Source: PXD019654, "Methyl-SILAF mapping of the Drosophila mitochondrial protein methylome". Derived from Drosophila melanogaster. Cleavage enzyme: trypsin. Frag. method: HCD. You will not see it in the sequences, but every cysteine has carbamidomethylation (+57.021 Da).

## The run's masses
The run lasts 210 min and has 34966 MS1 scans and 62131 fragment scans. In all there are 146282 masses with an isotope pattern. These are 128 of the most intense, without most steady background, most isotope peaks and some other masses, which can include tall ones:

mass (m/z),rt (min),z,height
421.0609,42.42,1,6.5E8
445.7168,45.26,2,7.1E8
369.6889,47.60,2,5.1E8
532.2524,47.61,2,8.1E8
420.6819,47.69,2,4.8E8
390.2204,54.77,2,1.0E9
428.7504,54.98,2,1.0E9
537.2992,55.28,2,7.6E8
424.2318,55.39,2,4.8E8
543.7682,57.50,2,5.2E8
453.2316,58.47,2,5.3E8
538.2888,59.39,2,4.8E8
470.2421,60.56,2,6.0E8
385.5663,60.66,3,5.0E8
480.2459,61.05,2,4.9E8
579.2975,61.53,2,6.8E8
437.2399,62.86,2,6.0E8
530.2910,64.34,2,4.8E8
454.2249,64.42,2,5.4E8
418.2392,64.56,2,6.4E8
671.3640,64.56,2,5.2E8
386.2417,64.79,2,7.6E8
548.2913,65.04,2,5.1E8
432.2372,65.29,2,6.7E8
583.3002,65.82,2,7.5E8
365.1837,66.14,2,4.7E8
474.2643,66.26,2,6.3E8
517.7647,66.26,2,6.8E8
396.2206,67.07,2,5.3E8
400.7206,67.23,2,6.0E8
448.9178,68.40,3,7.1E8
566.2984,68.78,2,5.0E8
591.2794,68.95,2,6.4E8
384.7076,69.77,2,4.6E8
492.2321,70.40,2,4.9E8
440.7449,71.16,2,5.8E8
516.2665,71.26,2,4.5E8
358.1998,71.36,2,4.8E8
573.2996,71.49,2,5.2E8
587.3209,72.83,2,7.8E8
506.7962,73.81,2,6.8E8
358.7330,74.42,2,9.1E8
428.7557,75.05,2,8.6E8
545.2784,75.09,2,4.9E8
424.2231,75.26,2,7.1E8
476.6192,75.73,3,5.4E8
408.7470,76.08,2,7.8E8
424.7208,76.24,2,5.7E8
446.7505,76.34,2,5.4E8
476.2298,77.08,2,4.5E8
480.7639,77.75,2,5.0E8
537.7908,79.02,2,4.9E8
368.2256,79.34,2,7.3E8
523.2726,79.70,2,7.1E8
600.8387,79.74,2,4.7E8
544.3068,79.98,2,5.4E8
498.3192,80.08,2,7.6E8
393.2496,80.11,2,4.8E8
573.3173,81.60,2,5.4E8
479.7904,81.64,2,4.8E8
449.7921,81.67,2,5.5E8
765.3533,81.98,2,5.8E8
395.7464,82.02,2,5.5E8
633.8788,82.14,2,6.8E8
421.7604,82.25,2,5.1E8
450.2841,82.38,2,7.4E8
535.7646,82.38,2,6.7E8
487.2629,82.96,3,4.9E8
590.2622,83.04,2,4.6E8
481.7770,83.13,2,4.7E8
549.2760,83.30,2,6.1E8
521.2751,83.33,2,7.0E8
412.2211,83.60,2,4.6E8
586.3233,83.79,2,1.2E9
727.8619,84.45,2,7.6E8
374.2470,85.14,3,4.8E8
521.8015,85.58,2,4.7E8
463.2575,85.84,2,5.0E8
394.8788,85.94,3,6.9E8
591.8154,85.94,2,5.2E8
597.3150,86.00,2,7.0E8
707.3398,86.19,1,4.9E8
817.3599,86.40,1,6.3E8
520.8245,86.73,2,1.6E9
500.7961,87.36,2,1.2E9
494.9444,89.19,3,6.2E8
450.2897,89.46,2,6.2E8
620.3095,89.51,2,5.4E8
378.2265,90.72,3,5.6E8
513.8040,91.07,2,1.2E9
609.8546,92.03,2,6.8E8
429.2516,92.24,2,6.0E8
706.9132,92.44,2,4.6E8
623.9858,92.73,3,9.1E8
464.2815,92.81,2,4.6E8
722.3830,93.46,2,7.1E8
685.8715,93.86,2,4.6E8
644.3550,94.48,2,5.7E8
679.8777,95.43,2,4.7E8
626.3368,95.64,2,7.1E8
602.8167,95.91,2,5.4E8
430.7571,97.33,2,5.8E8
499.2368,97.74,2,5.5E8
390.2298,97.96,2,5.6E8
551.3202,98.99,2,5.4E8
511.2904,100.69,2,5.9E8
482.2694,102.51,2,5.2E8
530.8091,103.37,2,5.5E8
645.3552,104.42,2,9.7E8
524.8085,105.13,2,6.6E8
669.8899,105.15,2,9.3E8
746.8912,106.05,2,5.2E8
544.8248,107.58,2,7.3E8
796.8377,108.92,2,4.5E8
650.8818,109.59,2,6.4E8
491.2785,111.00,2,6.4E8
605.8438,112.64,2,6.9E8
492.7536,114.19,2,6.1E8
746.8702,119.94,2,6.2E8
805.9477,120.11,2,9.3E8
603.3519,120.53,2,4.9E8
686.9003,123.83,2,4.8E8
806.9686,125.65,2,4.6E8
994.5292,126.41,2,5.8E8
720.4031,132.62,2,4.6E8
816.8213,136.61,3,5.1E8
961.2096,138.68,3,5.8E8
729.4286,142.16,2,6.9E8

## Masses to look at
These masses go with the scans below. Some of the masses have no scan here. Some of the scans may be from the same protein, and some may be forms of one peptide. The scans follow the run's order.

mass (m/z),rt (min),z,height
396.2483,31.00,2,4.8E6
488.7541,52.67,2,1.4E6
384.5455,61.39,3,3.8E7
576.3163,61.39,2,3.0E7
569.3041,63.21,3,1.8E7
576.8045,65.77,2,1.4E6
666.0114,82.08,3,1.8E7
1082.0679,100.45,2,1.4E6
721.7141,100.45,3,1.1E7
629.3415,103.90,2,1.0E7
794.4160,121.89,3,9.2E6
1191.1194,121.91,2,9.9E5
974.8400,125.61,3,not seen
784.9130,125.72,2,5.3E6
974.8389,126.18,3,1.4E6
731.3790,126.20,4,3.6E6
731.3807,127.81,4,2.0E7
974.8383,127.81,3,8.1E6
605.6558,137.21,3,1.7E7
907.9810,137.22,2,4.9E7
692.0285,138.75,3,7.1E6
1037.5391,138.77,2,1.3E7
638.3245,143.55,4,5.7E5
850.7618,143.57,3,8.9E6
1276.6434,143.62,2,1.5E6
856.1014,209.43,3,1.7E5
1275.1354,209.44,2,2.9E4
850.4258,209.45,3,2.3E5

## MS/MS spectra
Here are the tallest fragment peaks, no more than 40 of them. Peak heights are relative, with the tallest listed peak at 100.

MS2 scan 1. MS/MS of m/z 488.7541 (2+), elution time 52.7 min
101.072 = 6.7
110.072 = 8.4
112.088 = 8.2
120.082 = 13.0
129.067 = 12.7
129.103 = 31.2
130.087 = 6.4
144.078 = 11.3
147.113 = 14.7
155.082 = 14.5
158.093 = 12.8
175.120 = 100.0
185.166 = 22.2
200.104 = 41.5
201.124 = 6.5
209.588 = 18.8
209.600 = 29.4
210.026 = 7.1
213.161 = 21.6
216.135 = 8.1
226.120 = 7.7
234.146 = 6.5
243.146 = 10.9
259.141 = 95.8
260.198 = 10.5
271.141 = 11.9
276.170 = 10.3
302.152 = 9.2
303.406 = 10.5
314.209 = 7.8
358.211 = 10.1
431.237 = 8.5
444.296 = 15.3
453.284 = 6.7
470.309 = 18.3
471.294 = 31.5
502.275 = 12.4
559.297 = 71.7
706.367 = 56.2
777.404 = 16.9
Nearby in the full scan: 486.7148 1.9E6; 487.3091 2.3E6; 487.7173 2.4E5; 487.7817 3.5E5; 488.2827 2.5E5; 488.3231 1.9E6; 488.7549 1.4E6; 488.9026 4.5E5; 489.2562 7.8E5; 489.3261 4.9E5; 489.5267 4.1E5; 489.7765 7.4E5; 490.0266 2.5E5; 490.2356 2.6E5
Interpreted peaks: 175.120 (y1) | 559.297 (y6) | 706.367 (y7) | 200.104 (b3) | 777.404 (y8) | 120.082 (imm F) | 158.093 (y1-NH3) | 129.067 (b2) | 502.275 (y5) | 271.141 (b4) | 243.146 (a4) | 431.237 (y4) | 112.088 (imm R-NH3) | 101.072 (a2)
Match: AGAAFGAAGQR, very high, 99%

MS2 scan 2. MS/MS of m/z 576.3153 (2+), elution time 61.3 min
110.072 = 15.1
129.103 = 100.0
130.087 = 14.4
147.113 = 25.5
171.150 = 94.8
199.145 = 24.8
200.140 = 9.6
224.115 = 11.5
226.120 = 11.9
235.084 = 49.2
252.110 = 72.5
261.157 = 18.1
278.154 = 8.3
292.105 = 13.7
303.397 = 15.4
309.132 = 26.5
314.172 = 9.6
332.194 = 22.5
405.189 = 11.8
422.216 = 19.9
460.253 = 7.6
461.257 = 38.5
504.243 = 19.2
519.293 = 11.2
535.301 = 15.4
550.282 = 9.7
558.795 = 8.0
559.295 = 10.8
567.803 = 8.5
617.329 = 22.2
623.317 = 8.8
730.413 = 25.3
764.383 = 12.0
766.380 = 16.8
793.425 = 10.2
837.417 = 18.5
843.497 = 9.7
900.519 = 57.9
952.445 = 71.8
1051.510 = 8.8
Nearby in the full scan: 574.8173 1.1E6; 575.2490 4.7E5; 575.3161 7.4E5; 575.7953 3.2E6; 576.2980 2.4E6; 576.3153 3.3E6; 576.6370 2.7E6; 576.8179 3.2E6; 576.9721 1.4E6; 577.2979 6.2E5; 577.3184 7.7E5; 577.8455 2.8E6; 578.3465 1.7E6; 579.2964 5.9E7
Interpreted peaks: 129.103 (y1-H2O) | 252.110 (b2) | 900.519 (y9) | 235.084 (b2-NH3) | 309.132 (b3) | 147.113 (y1) | 730.413 (y7) | 332.194 (y3) | 617.329 (y6) | 422.216 (b4) | 504.243 (y5) | 261.157 (y2) | 535.301 (b5) | 110.072 (imm H) | 130.087 (y1-NH3) | 292.105 (b3-NH3) | 405.189 (b4-NH3) | 224.115 (a2) | 519.293 (y10++) | 843.497 (y8) | 567.803 (prec-NH3++)
Match: NHGIILGDANK, very high, 99%

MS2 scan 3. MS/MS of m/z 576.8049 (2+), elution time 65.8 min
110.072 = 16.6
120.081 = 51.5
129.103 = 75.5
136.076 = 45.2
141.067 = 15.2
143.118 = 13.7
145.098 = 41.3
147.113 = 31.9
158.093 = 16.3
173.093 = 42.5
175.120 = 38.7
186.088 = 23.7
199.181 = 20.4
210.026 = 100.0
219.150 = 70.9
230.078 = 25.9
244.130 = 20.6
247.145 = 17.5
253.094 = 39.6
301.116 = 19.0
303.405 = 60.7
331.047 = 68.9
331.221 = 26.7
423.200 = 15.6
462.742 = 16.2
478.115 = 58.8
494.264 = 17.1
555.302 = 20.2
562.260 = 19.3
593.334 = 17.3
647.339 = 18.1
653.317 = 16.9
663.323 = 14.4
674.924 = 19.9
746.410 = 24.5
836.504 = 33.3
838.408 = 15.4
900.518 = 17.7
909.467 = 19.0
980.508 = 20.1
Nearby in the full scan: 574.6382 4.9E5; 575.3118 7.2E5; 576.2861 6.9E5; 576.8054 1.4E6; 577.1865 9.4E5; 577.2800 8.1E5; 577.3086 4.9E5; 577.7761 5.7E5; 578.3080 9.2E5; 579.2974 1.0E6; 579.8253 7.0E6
Interpreted peaks: 129.103 (y1-H2O) | 253.094 (b2) | 147.113 (y1) | 244.130 (y2-NH3) | 900.518 (y9) | 110.072 (imm H) | 423.200 (b4)
Match: N[Deamidated]HGIILGDANK, very low, 35%

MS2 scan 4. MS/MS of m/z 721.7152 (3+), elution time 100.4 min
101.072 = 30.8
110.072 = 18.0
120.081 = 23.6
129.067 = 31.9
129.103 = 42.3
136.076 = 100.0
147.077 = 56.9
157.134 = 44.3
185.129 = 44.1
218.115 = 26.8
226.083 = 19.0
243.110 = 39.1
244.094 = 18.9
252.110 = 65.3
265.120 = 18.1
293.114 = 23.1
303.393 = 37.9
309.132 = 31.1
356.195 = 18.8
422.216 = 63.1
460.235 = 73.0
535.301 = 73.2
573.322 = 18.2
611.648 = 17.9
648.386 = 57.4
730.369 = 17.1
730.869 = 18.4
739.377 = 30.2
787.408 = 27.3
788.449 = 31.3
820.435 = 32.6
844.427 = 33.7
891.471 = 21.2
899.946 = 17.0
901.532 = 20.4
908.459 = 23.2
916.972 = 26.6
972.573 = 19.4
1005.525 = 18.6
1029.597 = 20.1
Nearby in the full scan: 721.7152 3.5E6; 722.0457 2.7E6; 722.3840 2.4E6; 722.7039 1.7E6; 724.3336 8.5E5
Compared with scan 2, this peptide measures about 1011.51 Da heavier. The peaks in common include that scan's b2, b3, b4 and b5.
Interpreted peaks: 535.301 (b5) | 252.110 (b2) | 422.216 (b4) | 648.386 (b6) | 147.077 (y2) | 157.134 (int. LA-CO) | 185.129 (int. LA) | 243.110 (int. NQ) | 844.427 (b16-NH3++) | 820.435 (b8) | 129.067 (y2-H2O) | 309.132 (b3) | 101.072 (imm Q) | 739.377 (b14++) | 787.408 (b15-NH3++) | 218.115 (y3) | 916.972 (b17++) | 908.459 (b17-NH3++) | 891.471 (b9) | 226.083 (int. EN-H2O) | 244.094 (int. EN) | 356.195 (int. LNQ) | 1005.525 (b10) | 730.869 (b14-NH3++) | 110.072 (imm H) | 730.369 (b14-H2O++)
Match: NHGIILGDANKENTLNQLAGA, very high, 99%

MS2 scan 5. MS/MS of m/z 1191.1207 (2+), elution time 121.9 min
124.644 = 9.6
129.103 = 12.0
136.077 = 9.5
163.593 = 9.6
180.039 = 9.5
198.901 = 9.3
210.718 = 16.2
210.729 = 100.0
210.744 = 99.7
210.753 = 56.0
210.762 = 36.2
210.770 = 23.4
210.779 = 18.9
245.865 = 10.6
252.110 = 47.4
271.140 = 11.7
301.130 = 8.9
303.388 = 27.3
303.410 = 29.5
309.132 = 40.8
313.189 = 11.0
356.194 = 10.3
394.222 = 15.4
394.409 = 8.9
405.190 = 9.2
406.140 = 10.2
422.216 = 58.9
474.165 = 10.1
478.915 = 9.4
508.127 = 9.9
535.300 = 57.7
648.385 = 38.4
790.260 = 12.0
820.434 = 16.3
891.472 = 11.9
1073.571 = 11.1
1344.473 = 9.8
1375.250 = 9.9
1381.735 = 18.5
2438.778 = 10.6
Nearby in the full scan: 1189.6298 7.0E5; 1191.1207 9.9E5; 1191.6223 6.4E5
Relative to scan 4, the neutral mass is about 218.10 Da heavier. Shared peaks include that scan's b2, b3, b4, b5, b6, b8 and b9.
Interpreted peaks: 422.216 (b4) | 535.300 (b5) | 252.110 (b2) | 309.132 (b3) | 648.385 (b6) | 820.434 (b8) | 394.222 (a4) | 891.472 (b9) | 271.140 (int. AGAA) | 313.189 (int. QLA) | 356.194 (int. LNQ) | 405.190 (b4-NH3)
Match: NHGIILGDANKENTLNQLAGAAF, high, 90%

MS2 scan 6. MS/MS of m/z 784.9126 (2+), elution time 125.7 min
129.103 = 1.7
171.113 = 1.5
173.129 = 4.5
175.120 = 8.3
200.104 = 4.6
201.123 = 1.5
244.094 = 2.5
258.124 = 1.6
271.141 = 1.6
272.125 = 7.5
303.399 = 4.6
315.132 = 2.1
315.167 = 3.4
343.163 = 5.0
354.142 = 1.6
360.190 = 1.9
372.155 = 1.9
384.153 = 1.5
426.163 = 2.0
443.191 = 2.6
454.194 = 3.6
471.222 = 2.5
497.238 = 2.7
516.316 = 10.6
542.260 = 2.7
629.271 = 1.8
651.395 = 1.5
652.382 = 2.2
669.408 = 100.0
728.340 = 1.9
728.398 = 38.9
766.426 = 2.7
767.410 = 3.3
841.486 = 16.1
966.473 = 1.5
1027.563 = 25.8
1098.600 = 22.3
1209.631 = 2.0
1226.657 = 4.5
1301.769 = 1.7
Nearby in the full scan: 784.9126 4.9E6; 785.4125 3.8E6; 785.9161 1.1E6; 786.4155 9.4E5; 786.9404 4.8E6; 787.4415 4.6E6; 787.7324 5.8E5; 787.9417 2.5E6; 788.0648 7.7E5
Interpreted peaks: 728.398 (y6) | 1027.563 (y8) | 1098.600 (y9) | 841.486 (y7) | 516.316 (y4) | 175.120 (y1) | 272.125 (b3) | 343.163 (b4) | 200.104 (int. AQ) | 1226.657 (y10) | 454.194 (b5-NH3) | 315.167 (a4) | 542.260 (b6) | 244.094 (int. GDA) | 471.222 (b5) | 315.132 (int. DAQ) | 1209.631 (y10-NH3) | 728.340 (b7) | 372.155 (int. GDAQ) | 129.103 (a2) | 258.124 (int. AW) | 271.141 (int. AQA)
Match: VGDAQAWIPDLVER, very high, 99%

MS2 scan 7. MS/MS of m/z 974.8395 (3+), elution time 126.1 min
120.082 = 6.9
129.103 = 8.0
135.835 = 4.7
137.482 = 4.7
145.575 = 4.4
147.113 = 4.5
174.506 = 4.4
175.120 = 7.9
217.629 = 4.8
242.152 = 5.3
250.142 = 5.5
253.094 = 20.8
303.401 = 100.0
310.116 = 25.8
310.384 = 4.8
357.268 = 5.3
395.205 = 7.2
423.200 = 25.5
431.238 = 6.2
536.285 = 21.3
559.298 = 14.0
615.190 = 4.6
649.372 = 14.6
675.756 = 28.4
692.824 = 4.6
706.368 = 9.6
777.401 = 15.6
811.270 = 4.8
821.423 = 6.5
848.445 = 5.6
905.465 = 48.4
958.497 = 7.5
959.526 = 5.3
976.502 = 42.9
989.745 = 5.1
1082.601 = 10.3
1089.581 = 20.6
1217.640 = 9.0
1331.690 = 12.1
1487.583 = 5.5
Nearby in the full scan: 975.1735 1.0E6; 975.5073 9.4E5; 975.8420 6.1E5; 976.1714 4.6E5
Relative to scan 1, this peptide measures about 1946.00 Da heavier. Shared peaks include that scan's y1, y4, y6, y7 and y8.
Interpreted peaks: 905.465 (y10) | 976.502 (y11) | 310.116 (b3) | 423.200 (b4) | 536.285 (b5) | 253.094 (b2) | 1089.581 (y12) | 777.401 (y8) | 649.372 (b6) | 559.298 (y6) | 1331.690 (y14) | 706.368 (y7) | 1217.640 (y13) | 175.120 (y1) | 395.205 (a4) | 120.082 (imm F) | 821.423 (b8) | 431.238 (y4) | 848.445 (y9) | 242.152 (int. QL)
Match: N[Deamidated]HGIILGDANKENTLNQLAGAAFGAAGQR, very high, 98%

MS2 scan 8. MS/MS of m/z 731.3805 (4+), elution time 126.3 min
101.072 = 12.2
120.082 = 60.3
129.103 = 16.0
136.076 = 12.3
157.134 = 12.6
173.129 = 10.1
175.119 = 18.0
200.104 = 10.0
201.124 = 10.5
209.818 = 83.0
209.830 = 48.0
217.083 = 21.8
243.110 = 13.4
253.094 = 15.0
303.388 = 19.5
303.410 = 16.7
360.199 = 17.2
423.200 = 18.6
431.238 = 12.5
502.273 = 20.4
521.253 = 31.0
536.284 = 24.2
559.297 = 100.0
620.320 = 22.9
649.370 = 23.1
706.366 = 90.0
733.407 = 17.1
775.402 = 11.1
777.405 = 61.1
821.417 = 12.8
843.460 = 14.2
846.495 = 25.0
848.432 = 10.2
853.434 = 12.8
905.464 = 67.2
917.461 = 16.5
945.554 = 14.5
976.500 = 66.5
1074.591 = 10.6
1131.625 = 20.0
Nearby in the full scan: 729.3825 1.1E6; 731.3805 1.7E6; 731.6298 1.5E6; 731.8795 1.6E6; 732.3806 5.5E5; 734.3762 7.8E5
Same neutral mass as scan 7, in a different charge state and at about the same time. The peaks in common include that scan's b8, y1, y4, y6, y7, y8, y10 and y11.
Interpreted peaks: 559.297 (y6) | 706.366 (y7) | 905.464 (y10) | 976.500 (y11) | 777.405 (y8) | 120.082 (imm F) | 536.284 (b5) | 649.370 (b6) | 502.273 (y5) | 423.200 (b4) | 175.119 (y1) | 360.199 (y3) | 917.461 (b17++) | 253.094 (b2) | 243.110 (int. NQ) | 821.417 (b8) | 853.434 (b16++) | 431.238 (y4) | 101.072 (imm Q) | 200.104 (int. AGA)
Match: N[Deamidated]HGIILGDANKENTLNQLAGAAFGAAGQR, very high, 98%

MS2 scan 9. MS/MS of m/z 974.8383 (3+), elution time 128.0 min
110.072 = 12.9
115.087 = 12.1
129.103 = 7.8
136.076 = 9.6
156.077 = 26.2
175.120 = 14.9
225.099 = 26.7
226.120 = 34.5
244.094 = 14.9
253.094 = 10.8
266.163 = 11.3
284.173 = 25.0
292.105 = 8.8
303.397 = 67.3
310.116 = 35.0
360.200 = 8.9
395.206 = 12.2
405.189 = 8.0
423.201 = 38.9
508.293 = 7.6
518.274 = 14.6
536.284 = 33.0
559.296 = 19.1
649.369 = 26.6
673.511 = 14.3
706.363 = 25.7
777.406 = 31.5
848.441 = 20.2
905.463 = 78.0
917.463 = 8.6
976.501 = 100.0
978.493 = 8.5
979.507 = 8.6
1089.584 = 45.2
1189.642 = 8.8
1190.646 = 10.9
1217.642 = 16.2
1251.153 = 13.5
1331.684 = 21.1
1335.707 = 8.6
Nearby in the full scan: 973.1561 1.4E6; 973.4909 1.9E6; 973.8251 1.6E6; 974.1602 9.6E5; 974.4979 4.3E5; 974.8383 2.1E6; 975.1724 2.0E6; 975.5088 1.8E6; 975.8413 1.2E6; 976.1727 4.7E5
The same neutral mass as scan 8, in a different charge state, but 2 min later. The peaks in common include scan 8's b17++, y1, y3, y6, y7, y8, y10 and y11.
Interpreted peaks: 976.501 (y11) | 905.463 (y10) | 1089.584 (y12) | 423.201 (b4) | 310.116 (b3) | 536.284 (b5) | 777.406 (y8) | 225.099 (a2) | 649.369 (b6) | 706.363 (y7) | 1331.684 (y14) | 848.441 (y9) | 559.296 (y6) | 1217.642 (y13) | 175.120 (y1) | 244.094 (int. EN) | 518.274 (b5-H2O) | 110.072 (imm H) | 395.206 (a4) | 253.094 (b2) | 360.200 (y3) | 292.105 (b3-H2O) | 1335.707 (y27++) | 917.463 (b17++) | 405.189 (b4-H2O) | 508.293 (a5)
Match: N[Deamidated]HGIILGDANKENTLNQLAGAAFGAAGQR, very high, 98%

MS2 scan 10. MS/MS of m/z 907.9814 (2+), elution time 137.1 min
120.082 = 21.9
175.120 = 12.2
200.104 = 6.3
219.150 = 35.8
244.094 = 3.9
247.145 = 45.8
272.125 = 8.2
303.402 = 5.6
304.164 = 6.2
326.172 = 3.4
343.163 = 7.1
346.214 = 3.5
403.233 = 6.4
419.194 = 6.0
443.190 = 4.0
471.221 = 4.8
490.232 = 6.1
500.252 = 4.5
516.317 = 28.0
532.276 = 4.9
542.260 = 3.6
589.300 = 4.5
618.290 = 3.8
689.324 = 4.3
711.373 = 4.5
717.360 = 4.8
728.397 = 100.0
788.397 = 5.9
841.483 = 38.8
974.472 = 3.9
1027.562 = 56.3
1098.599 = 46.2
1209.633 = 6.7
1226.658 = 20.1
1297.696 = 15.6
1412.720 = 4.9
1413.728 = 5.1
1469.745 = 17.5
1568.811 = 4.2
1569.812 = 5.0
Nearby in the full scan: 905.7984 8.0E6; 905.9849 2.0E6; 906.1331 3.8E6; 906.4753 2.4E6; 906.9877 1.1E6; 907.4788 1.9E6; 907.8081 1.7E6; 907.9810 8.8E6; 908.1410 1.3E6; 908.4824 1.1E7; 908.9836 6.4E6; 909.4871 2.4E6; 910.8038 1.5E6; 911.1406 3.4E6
Compared with scan 6, this peptide measures about 246.14 Da heavier. The peaks in common include that scan's y1, y4, y6, y7, y8, y9 and y10. Moved by the same mass: that scan's b4 to 589.300 (b6 here), b5 to 717.360 (b7 here), b6 to 788.397 (b8 here), b7 to 974.472 (b9 here).
Interpreted peaks: 728.397 (y6) | 1027.562 (y8) | 1098.599 (y9) | 247.145 (b2) | 841.483 (y7) | 219.150 (a2) | 516.317 (y4) | 120.082 (imm F) | 1226.658 (y10) | 1469.745 (y13) | 1297.696 (y11) | 175.120 (y1) | 272.125 (int. VGD) | 343.163 (int. VGDA) | 1209.633 (y10-NH3) | 403.233 (b4) | 200.104 (int. AQ) | 304.164 (y2) | 419.194 (int. FVGD) | 788.397 (b8) | 1413.728 (b13 13C) | 1569.812 (y14 13C) | 1412.720 (b13) | 717.360 (b7) | 589.300 (b6) | 500.252 (b5-H2O) | 711.373 (y6-NH3) | 1568.811 (y14) | 244.094 (int. GDA) | 974.472 (b9) | 346.214 (b3) | 326.172 (int. IPD)
Match: VFVGDAQAWIPDLVER, very high, 99%

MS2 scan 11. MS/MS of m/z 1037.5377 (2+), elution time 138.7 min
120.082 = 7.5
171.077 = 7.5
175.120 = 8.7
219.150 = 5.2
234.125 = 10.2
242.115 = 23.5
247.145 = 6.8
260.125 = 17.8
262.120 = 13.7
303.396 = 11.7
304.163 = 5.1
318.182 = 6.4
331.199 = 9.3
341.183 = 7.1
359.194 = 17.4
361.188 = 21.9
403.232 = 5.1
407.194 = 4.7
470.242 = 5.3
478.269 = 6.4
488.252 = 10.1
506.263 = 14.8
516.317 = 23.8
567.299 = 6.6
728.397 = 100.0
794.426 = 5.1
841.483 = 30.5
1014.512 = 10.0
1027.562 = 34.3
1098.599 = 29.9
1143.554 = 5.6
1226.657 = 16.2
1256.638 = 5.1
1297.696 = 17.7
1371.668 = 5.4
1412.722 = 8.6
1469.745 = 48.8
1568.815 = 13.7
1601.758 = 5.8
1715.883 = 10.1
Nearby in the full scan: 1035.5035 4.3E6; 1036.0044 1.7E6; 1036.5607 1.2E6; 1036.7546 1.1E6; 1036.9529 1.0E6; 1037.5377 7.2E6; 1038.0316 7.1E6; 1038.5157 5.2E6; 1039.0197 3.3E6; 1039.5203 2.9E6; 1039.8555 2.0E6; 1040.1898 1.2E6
Compared with scan 10, the neutral mass is about 259.11 Da heavier. The peaks in common include that scan's y6, y7, y8, y9, y10, y11, y13 and y14. Shifted by that mass: scan 10's b2 to 506.263 (b5 here).
Interpreted peaks: 728.397 (y6) | 1469.745 (y13) | 1027.562 (y8) | 841.483 (y7) | 1098.599 (y9) | 516.317 (y4) | 242.115 (b3-H2O) | 260.125 (b3) | 1297.696 (y11) | 359.194 (b4) | 1226.657 (y10) | 506.263 (b5) | 1568.815 (y14) | 488.252 (b5-H2O) | 1715.883 (y15) | 331.199 (a4) | 175.120 (y1) | 1412.722 (y12) | 120.082 (imm F) | 171.077 (b2-H2O) | 341.183 (b4-H2O) | 247.145 (int. VF) | 478.269 (a5) | 318.182 (int. AVF) | 219.150 (int. VF-CO) | 403.232 (y3) | 304.163 (y2)
Match: STAVFVGDAQAWIPDLVER, very high, 99%

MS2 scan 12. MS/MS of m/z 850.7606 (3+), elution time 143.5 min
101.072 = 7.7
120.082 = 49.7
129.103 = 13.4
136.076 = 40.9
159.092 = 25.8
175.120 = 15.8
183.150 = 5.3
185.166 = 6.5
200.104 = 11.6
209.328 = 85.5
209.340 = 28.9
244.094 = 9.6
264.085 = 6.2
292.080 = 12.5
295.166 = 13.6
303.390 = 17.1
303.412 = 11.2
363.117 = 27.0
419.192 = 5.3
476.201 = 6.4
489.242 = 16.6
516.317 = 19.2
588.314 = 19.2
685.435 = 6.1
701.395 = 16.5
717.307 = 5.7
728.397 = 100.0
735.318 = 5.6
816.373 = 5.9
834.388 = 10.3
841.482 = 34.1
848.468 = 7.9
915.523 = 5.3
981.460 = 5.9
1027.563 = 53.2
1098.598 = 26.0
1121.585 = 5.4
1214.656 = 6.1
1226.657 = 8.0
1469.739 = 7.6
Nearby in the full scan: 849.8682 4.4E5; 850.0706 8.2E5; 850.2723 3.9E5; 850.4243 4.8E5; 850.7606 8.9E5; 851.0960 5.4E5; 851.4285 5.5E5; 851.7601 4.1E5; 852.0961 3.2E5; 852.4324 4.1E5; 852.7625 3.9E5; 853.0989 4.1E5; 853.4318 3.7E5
Interpreted peaks: 728.397 (y6) | 1027.563 (y8) | 120.082 (imm F) | 841.482 (y7) | 363.117 (b3) | 1098.598 (y9) | 159.092 (imm W) | 516.317 (y4) | 175.120 (y1) | 292.080 (b2) | 200.104 (int. AQ) | 834.388 (b8) | 244.094 (int. GDA) | 1226.657 (y10) | 101.072 (imm Q) | 1469.739 (y13) | 476.201 (b4) | 264.085 (a2) | 981.460 (b9) | 816.373 (b8-H2O) | 717.307 (b7-H2O) | 735.318 (b7) | 419.192 (int. FVGD)
Match: CMALSTAVFVGDAQAWIPDLVER isolated at M+1, very high, 99%

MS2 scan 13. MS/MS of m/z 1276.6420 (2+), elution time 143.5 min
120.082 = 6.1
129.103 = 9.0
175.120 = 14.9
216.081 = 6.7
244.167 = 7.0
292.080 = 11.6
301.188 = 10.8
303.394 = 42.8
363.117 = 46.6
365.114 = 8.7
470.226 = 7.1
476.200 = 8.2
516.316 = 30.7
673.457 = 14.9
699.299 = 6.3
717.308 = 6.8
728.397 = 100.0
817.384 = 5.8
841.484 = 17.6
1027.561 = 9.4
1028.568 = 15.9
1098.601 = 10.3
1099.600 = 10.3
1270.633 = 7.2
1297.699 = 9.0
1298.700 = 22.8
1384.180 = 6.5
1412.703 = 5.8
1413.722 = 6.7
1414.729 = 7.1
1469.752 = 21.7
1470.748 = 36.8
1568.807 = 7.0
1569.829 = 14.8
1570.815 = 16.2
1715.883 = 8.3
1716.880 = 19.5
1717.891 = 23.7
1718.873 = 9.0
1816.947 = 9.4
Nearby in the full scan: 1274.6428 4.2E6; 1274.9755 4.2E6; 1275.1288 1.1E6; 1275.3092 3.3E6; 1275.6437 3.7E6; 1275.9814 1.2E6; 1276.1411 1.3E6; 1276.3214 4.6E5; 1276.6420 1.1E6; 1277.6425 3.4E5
Interpreted peaks: 728.397 (y6) | 363.117 (b3) | 1470.748 (y13 13C) | 516.316 (y4) | 1717.891 (y15 13C2) | 1298.700 (y11 13C) | 1469.752 (y13) | 1716.880 (y15 13C) | 841.484 (y7) | 1028.568 (y8 13C) | 175.120 (y1) | 292.080 (b2) | 1099.600 (y9 13C) | 1098.601 (y9) | 1027.561 (y8) | 1297.699 (y11) | 1715.883 (y15) | 476.200 (b4) | 1568.807 (y14) | 717.308 (b7-H2O) | 120.082 (imm F)
Match: CMALSTAVFVGDAQAWIPDLVER isolated at M+3, very high, 99%

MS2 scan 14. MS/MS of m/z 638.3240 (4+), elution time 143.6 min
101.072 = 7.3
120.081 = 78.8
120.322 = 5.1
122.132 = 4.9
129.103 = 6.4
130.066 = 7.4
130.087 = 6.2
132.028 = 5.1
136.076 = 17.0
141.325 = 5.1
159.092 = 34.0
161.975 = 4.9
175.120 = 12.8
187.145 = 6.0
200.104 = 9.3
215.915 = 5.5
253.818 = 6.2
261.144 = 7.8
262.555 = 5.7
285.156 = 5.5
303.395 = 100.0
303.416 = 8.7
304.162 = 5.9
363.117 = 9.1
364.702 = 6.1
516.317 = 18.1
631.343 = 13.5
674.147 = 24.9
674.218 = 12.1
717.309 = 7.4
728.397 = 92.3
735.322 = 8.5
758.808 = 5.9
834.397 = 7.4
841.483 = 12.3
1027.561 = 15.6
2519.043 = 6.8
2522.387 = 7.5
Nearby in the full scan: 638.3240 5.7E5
Interpreted peaks: 728.397 (y6) | 120.081 (imm F) | 159.092 (imm W) | 516.317 (y4) | 1027.561 (y8) | 631.343 (y5) | 175.120 (y1) | 841.483 (y7) | 200.104 (int. AQ) | 363.117 (b3) | 735.322 (b7) | 717.309 (b7-H2O) | 101.072 (imm Q) | 364.702 (y6++) | 304.162 (y2)
Match: CMALSTAVFVGDAQAWIPDLVER isolated at M+1, high, 90%

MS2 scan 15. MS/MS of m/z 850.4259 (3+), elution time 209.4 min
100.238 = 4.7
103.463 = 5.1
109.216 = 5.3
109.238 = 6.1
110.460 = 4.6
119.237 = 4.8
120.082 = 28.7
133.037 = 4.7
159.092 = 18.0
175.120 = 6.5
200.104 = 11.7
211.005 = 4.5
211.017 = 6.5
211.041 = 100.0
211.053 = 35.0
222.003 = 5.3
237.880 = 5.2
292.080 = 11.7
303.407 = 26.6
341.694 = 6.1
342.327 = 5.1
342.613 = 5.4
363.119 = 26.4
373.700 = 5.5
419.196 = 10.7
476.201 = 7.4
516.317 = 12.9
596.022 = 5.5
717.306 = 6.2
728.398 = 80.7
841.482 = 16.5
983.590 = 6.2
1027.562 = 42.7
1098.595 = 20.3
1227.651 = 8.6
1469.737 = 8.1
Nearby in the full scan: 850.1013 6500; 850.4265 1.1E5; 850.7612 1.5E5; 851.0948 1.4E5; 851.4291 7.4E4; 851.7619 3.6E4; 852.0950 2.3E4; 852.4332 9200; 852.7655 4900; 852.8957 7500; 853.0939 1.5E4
Compared with scan 11, the neutral mass is about 475.20 Da heavier. Shared peaks include that scan's y1, y4, y6, y7, y8, y9 and y13.
Interpreted peaks: 728.398 (y6) | 1027.562 (y8) | 120.082 (imm F) | 363.119 (b3) | 1098.595 (y9) | 159.092 (imm W) | 841.482 (y7) | 516.317 (y4) | 200.104 (int. AQ) | 292.080 (b2) | 419.196 (int. FVGD) | 1469.737 (y13) | 476.201 (b4) | 175.120 (y1) | 717.306 (b7-H2O)
Match: CMALSTAVFVGDAQAWIPDLVER, high, 90%

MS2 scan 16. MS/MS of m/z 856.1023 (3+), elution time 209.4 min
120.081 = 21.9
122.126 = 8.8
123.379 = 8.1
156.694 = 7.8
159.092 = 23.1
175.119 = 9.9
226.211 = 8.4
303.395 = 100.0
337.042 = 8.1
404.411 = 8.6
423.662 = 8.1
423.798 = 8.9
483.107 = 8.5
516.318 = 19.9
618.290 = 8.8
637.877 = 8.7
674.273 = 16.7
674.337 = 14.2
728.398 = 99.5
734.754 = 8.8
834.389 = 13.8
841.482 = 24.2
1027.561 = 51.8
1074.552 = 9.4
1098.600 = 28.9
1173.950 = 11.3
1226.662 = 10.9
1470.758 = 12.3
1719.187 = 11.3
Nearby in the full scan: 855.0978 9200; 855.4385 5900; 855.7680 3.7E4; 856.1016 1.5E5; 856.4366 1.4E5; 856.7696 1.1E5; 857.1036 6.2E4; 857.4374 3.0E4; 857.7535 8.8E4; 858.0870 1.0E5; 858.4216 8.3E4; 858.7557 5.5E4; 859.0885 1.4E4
Interpreted peaks: 728.398 (y6) | 1027.561 (y8) | 1098.600 (y9) | 841.482 (y7) | 159.092 (imm W) | 120.081 (imm F) | 516.318 (y4) | 1226.662 (y10) | 175.119 (y1)
Match: CM[Oxidation]ALSTAVFVGDAQAWIPDLVER isolated at M+1, high, 90%

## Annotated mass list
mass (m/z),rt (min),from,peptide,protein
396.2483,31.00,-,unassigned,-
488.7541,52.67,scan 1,AGAAFGAAGQR,CG17896
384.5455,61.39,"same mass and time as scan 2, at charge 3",NHGIILGDANK,CG17896
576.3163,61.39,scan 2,NHGIILGDANK,CG17896
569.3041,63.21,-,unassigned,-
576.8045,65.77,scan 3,N[Deamidated]HGIILGDANK (only a guess),"CG17896, if the peptide is right"
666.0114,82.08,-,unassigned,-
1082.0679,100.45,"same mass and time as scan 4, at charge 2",NHGIILGDANKENTLNQLAGA,CG17896
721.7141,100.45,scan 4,NHGIILGDANKENTLNQLAGA,CG17896
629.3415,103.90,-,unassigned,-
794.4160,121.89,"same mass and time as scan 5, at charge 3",NHGIILGDANKENTLNQLAGAAF,CG17896
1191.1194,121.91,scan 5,NHGIILGDANKENTLNQLAGAAF,CG17896
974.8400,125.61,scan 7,N[Deamidated]HGIILGDANKENTLNQLAGAAFGAAGQR,CG17896
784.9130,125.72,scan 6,VGDAQAWIPDLVER,CG17896
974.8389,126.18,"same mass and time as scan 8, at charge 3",N[Deamidated]HGIILGDANKENTLNQLAGAAFGAAGQR,CG17896
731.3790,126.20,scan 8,N[Deamidated]HGIILGDANKENTLNQLAGAAFGAAGQR,CG17896
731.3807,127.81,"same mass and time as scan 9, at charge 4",N[Deamidated]HGIILGDANKENTLNQLAGAAFGAAGQR,CG17896
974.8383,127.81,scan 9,N[Deamidated]HGIILGDANKENTLNQLAGAAFGAAGQR,CG17896
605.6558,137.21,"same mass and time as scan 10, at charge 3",VFVGDAQAWIPDLVER,CG17896
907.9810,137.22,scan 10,VFVGDAQAWIPDLVER,CG17896
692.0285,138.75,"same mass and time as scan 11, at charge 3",STAVFVGDAQAWIPDLVER,CG17896
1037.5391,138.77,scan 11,STAVFVGDAQAWIPDLVER,CG17896
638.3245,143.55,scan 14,CMALSTAVFVGDAQAWIPDLVER isolated at M+1,CG17896
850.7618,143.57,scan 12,CMALSTAVFVGDAQAWIPDLVER isolated at M+1,CG17896
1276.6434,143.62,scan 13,CMALSTAVFVGDAQAWIPDLVER isolated at M+3,CG17896
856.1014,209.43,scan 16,CM[Oxidation]ALSTAVFVGDAQAWIPDLVER isolated at M+1,CG17896
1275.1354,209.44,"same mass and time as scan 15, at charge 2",CMALSTAVFVGDAQAWIPDLVER,CG17896
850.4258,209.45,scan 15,CMALSTAVFVGDAQAWIPDLVER,CG17896

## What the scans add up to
- Scans 1, 2, 4, 5, 6, 7, 8, 9, 10, 11, 12, 13, 14, 15 and 16: 9 peptides of Probable methylmalonate-semialdehyde/malonate-semialdehyde dehydrogenase [acylating], mitochondrial (CG17896, Q7KW39). These scans cover residues 274-325 of its 520 residues. Scan 3 may belong here too.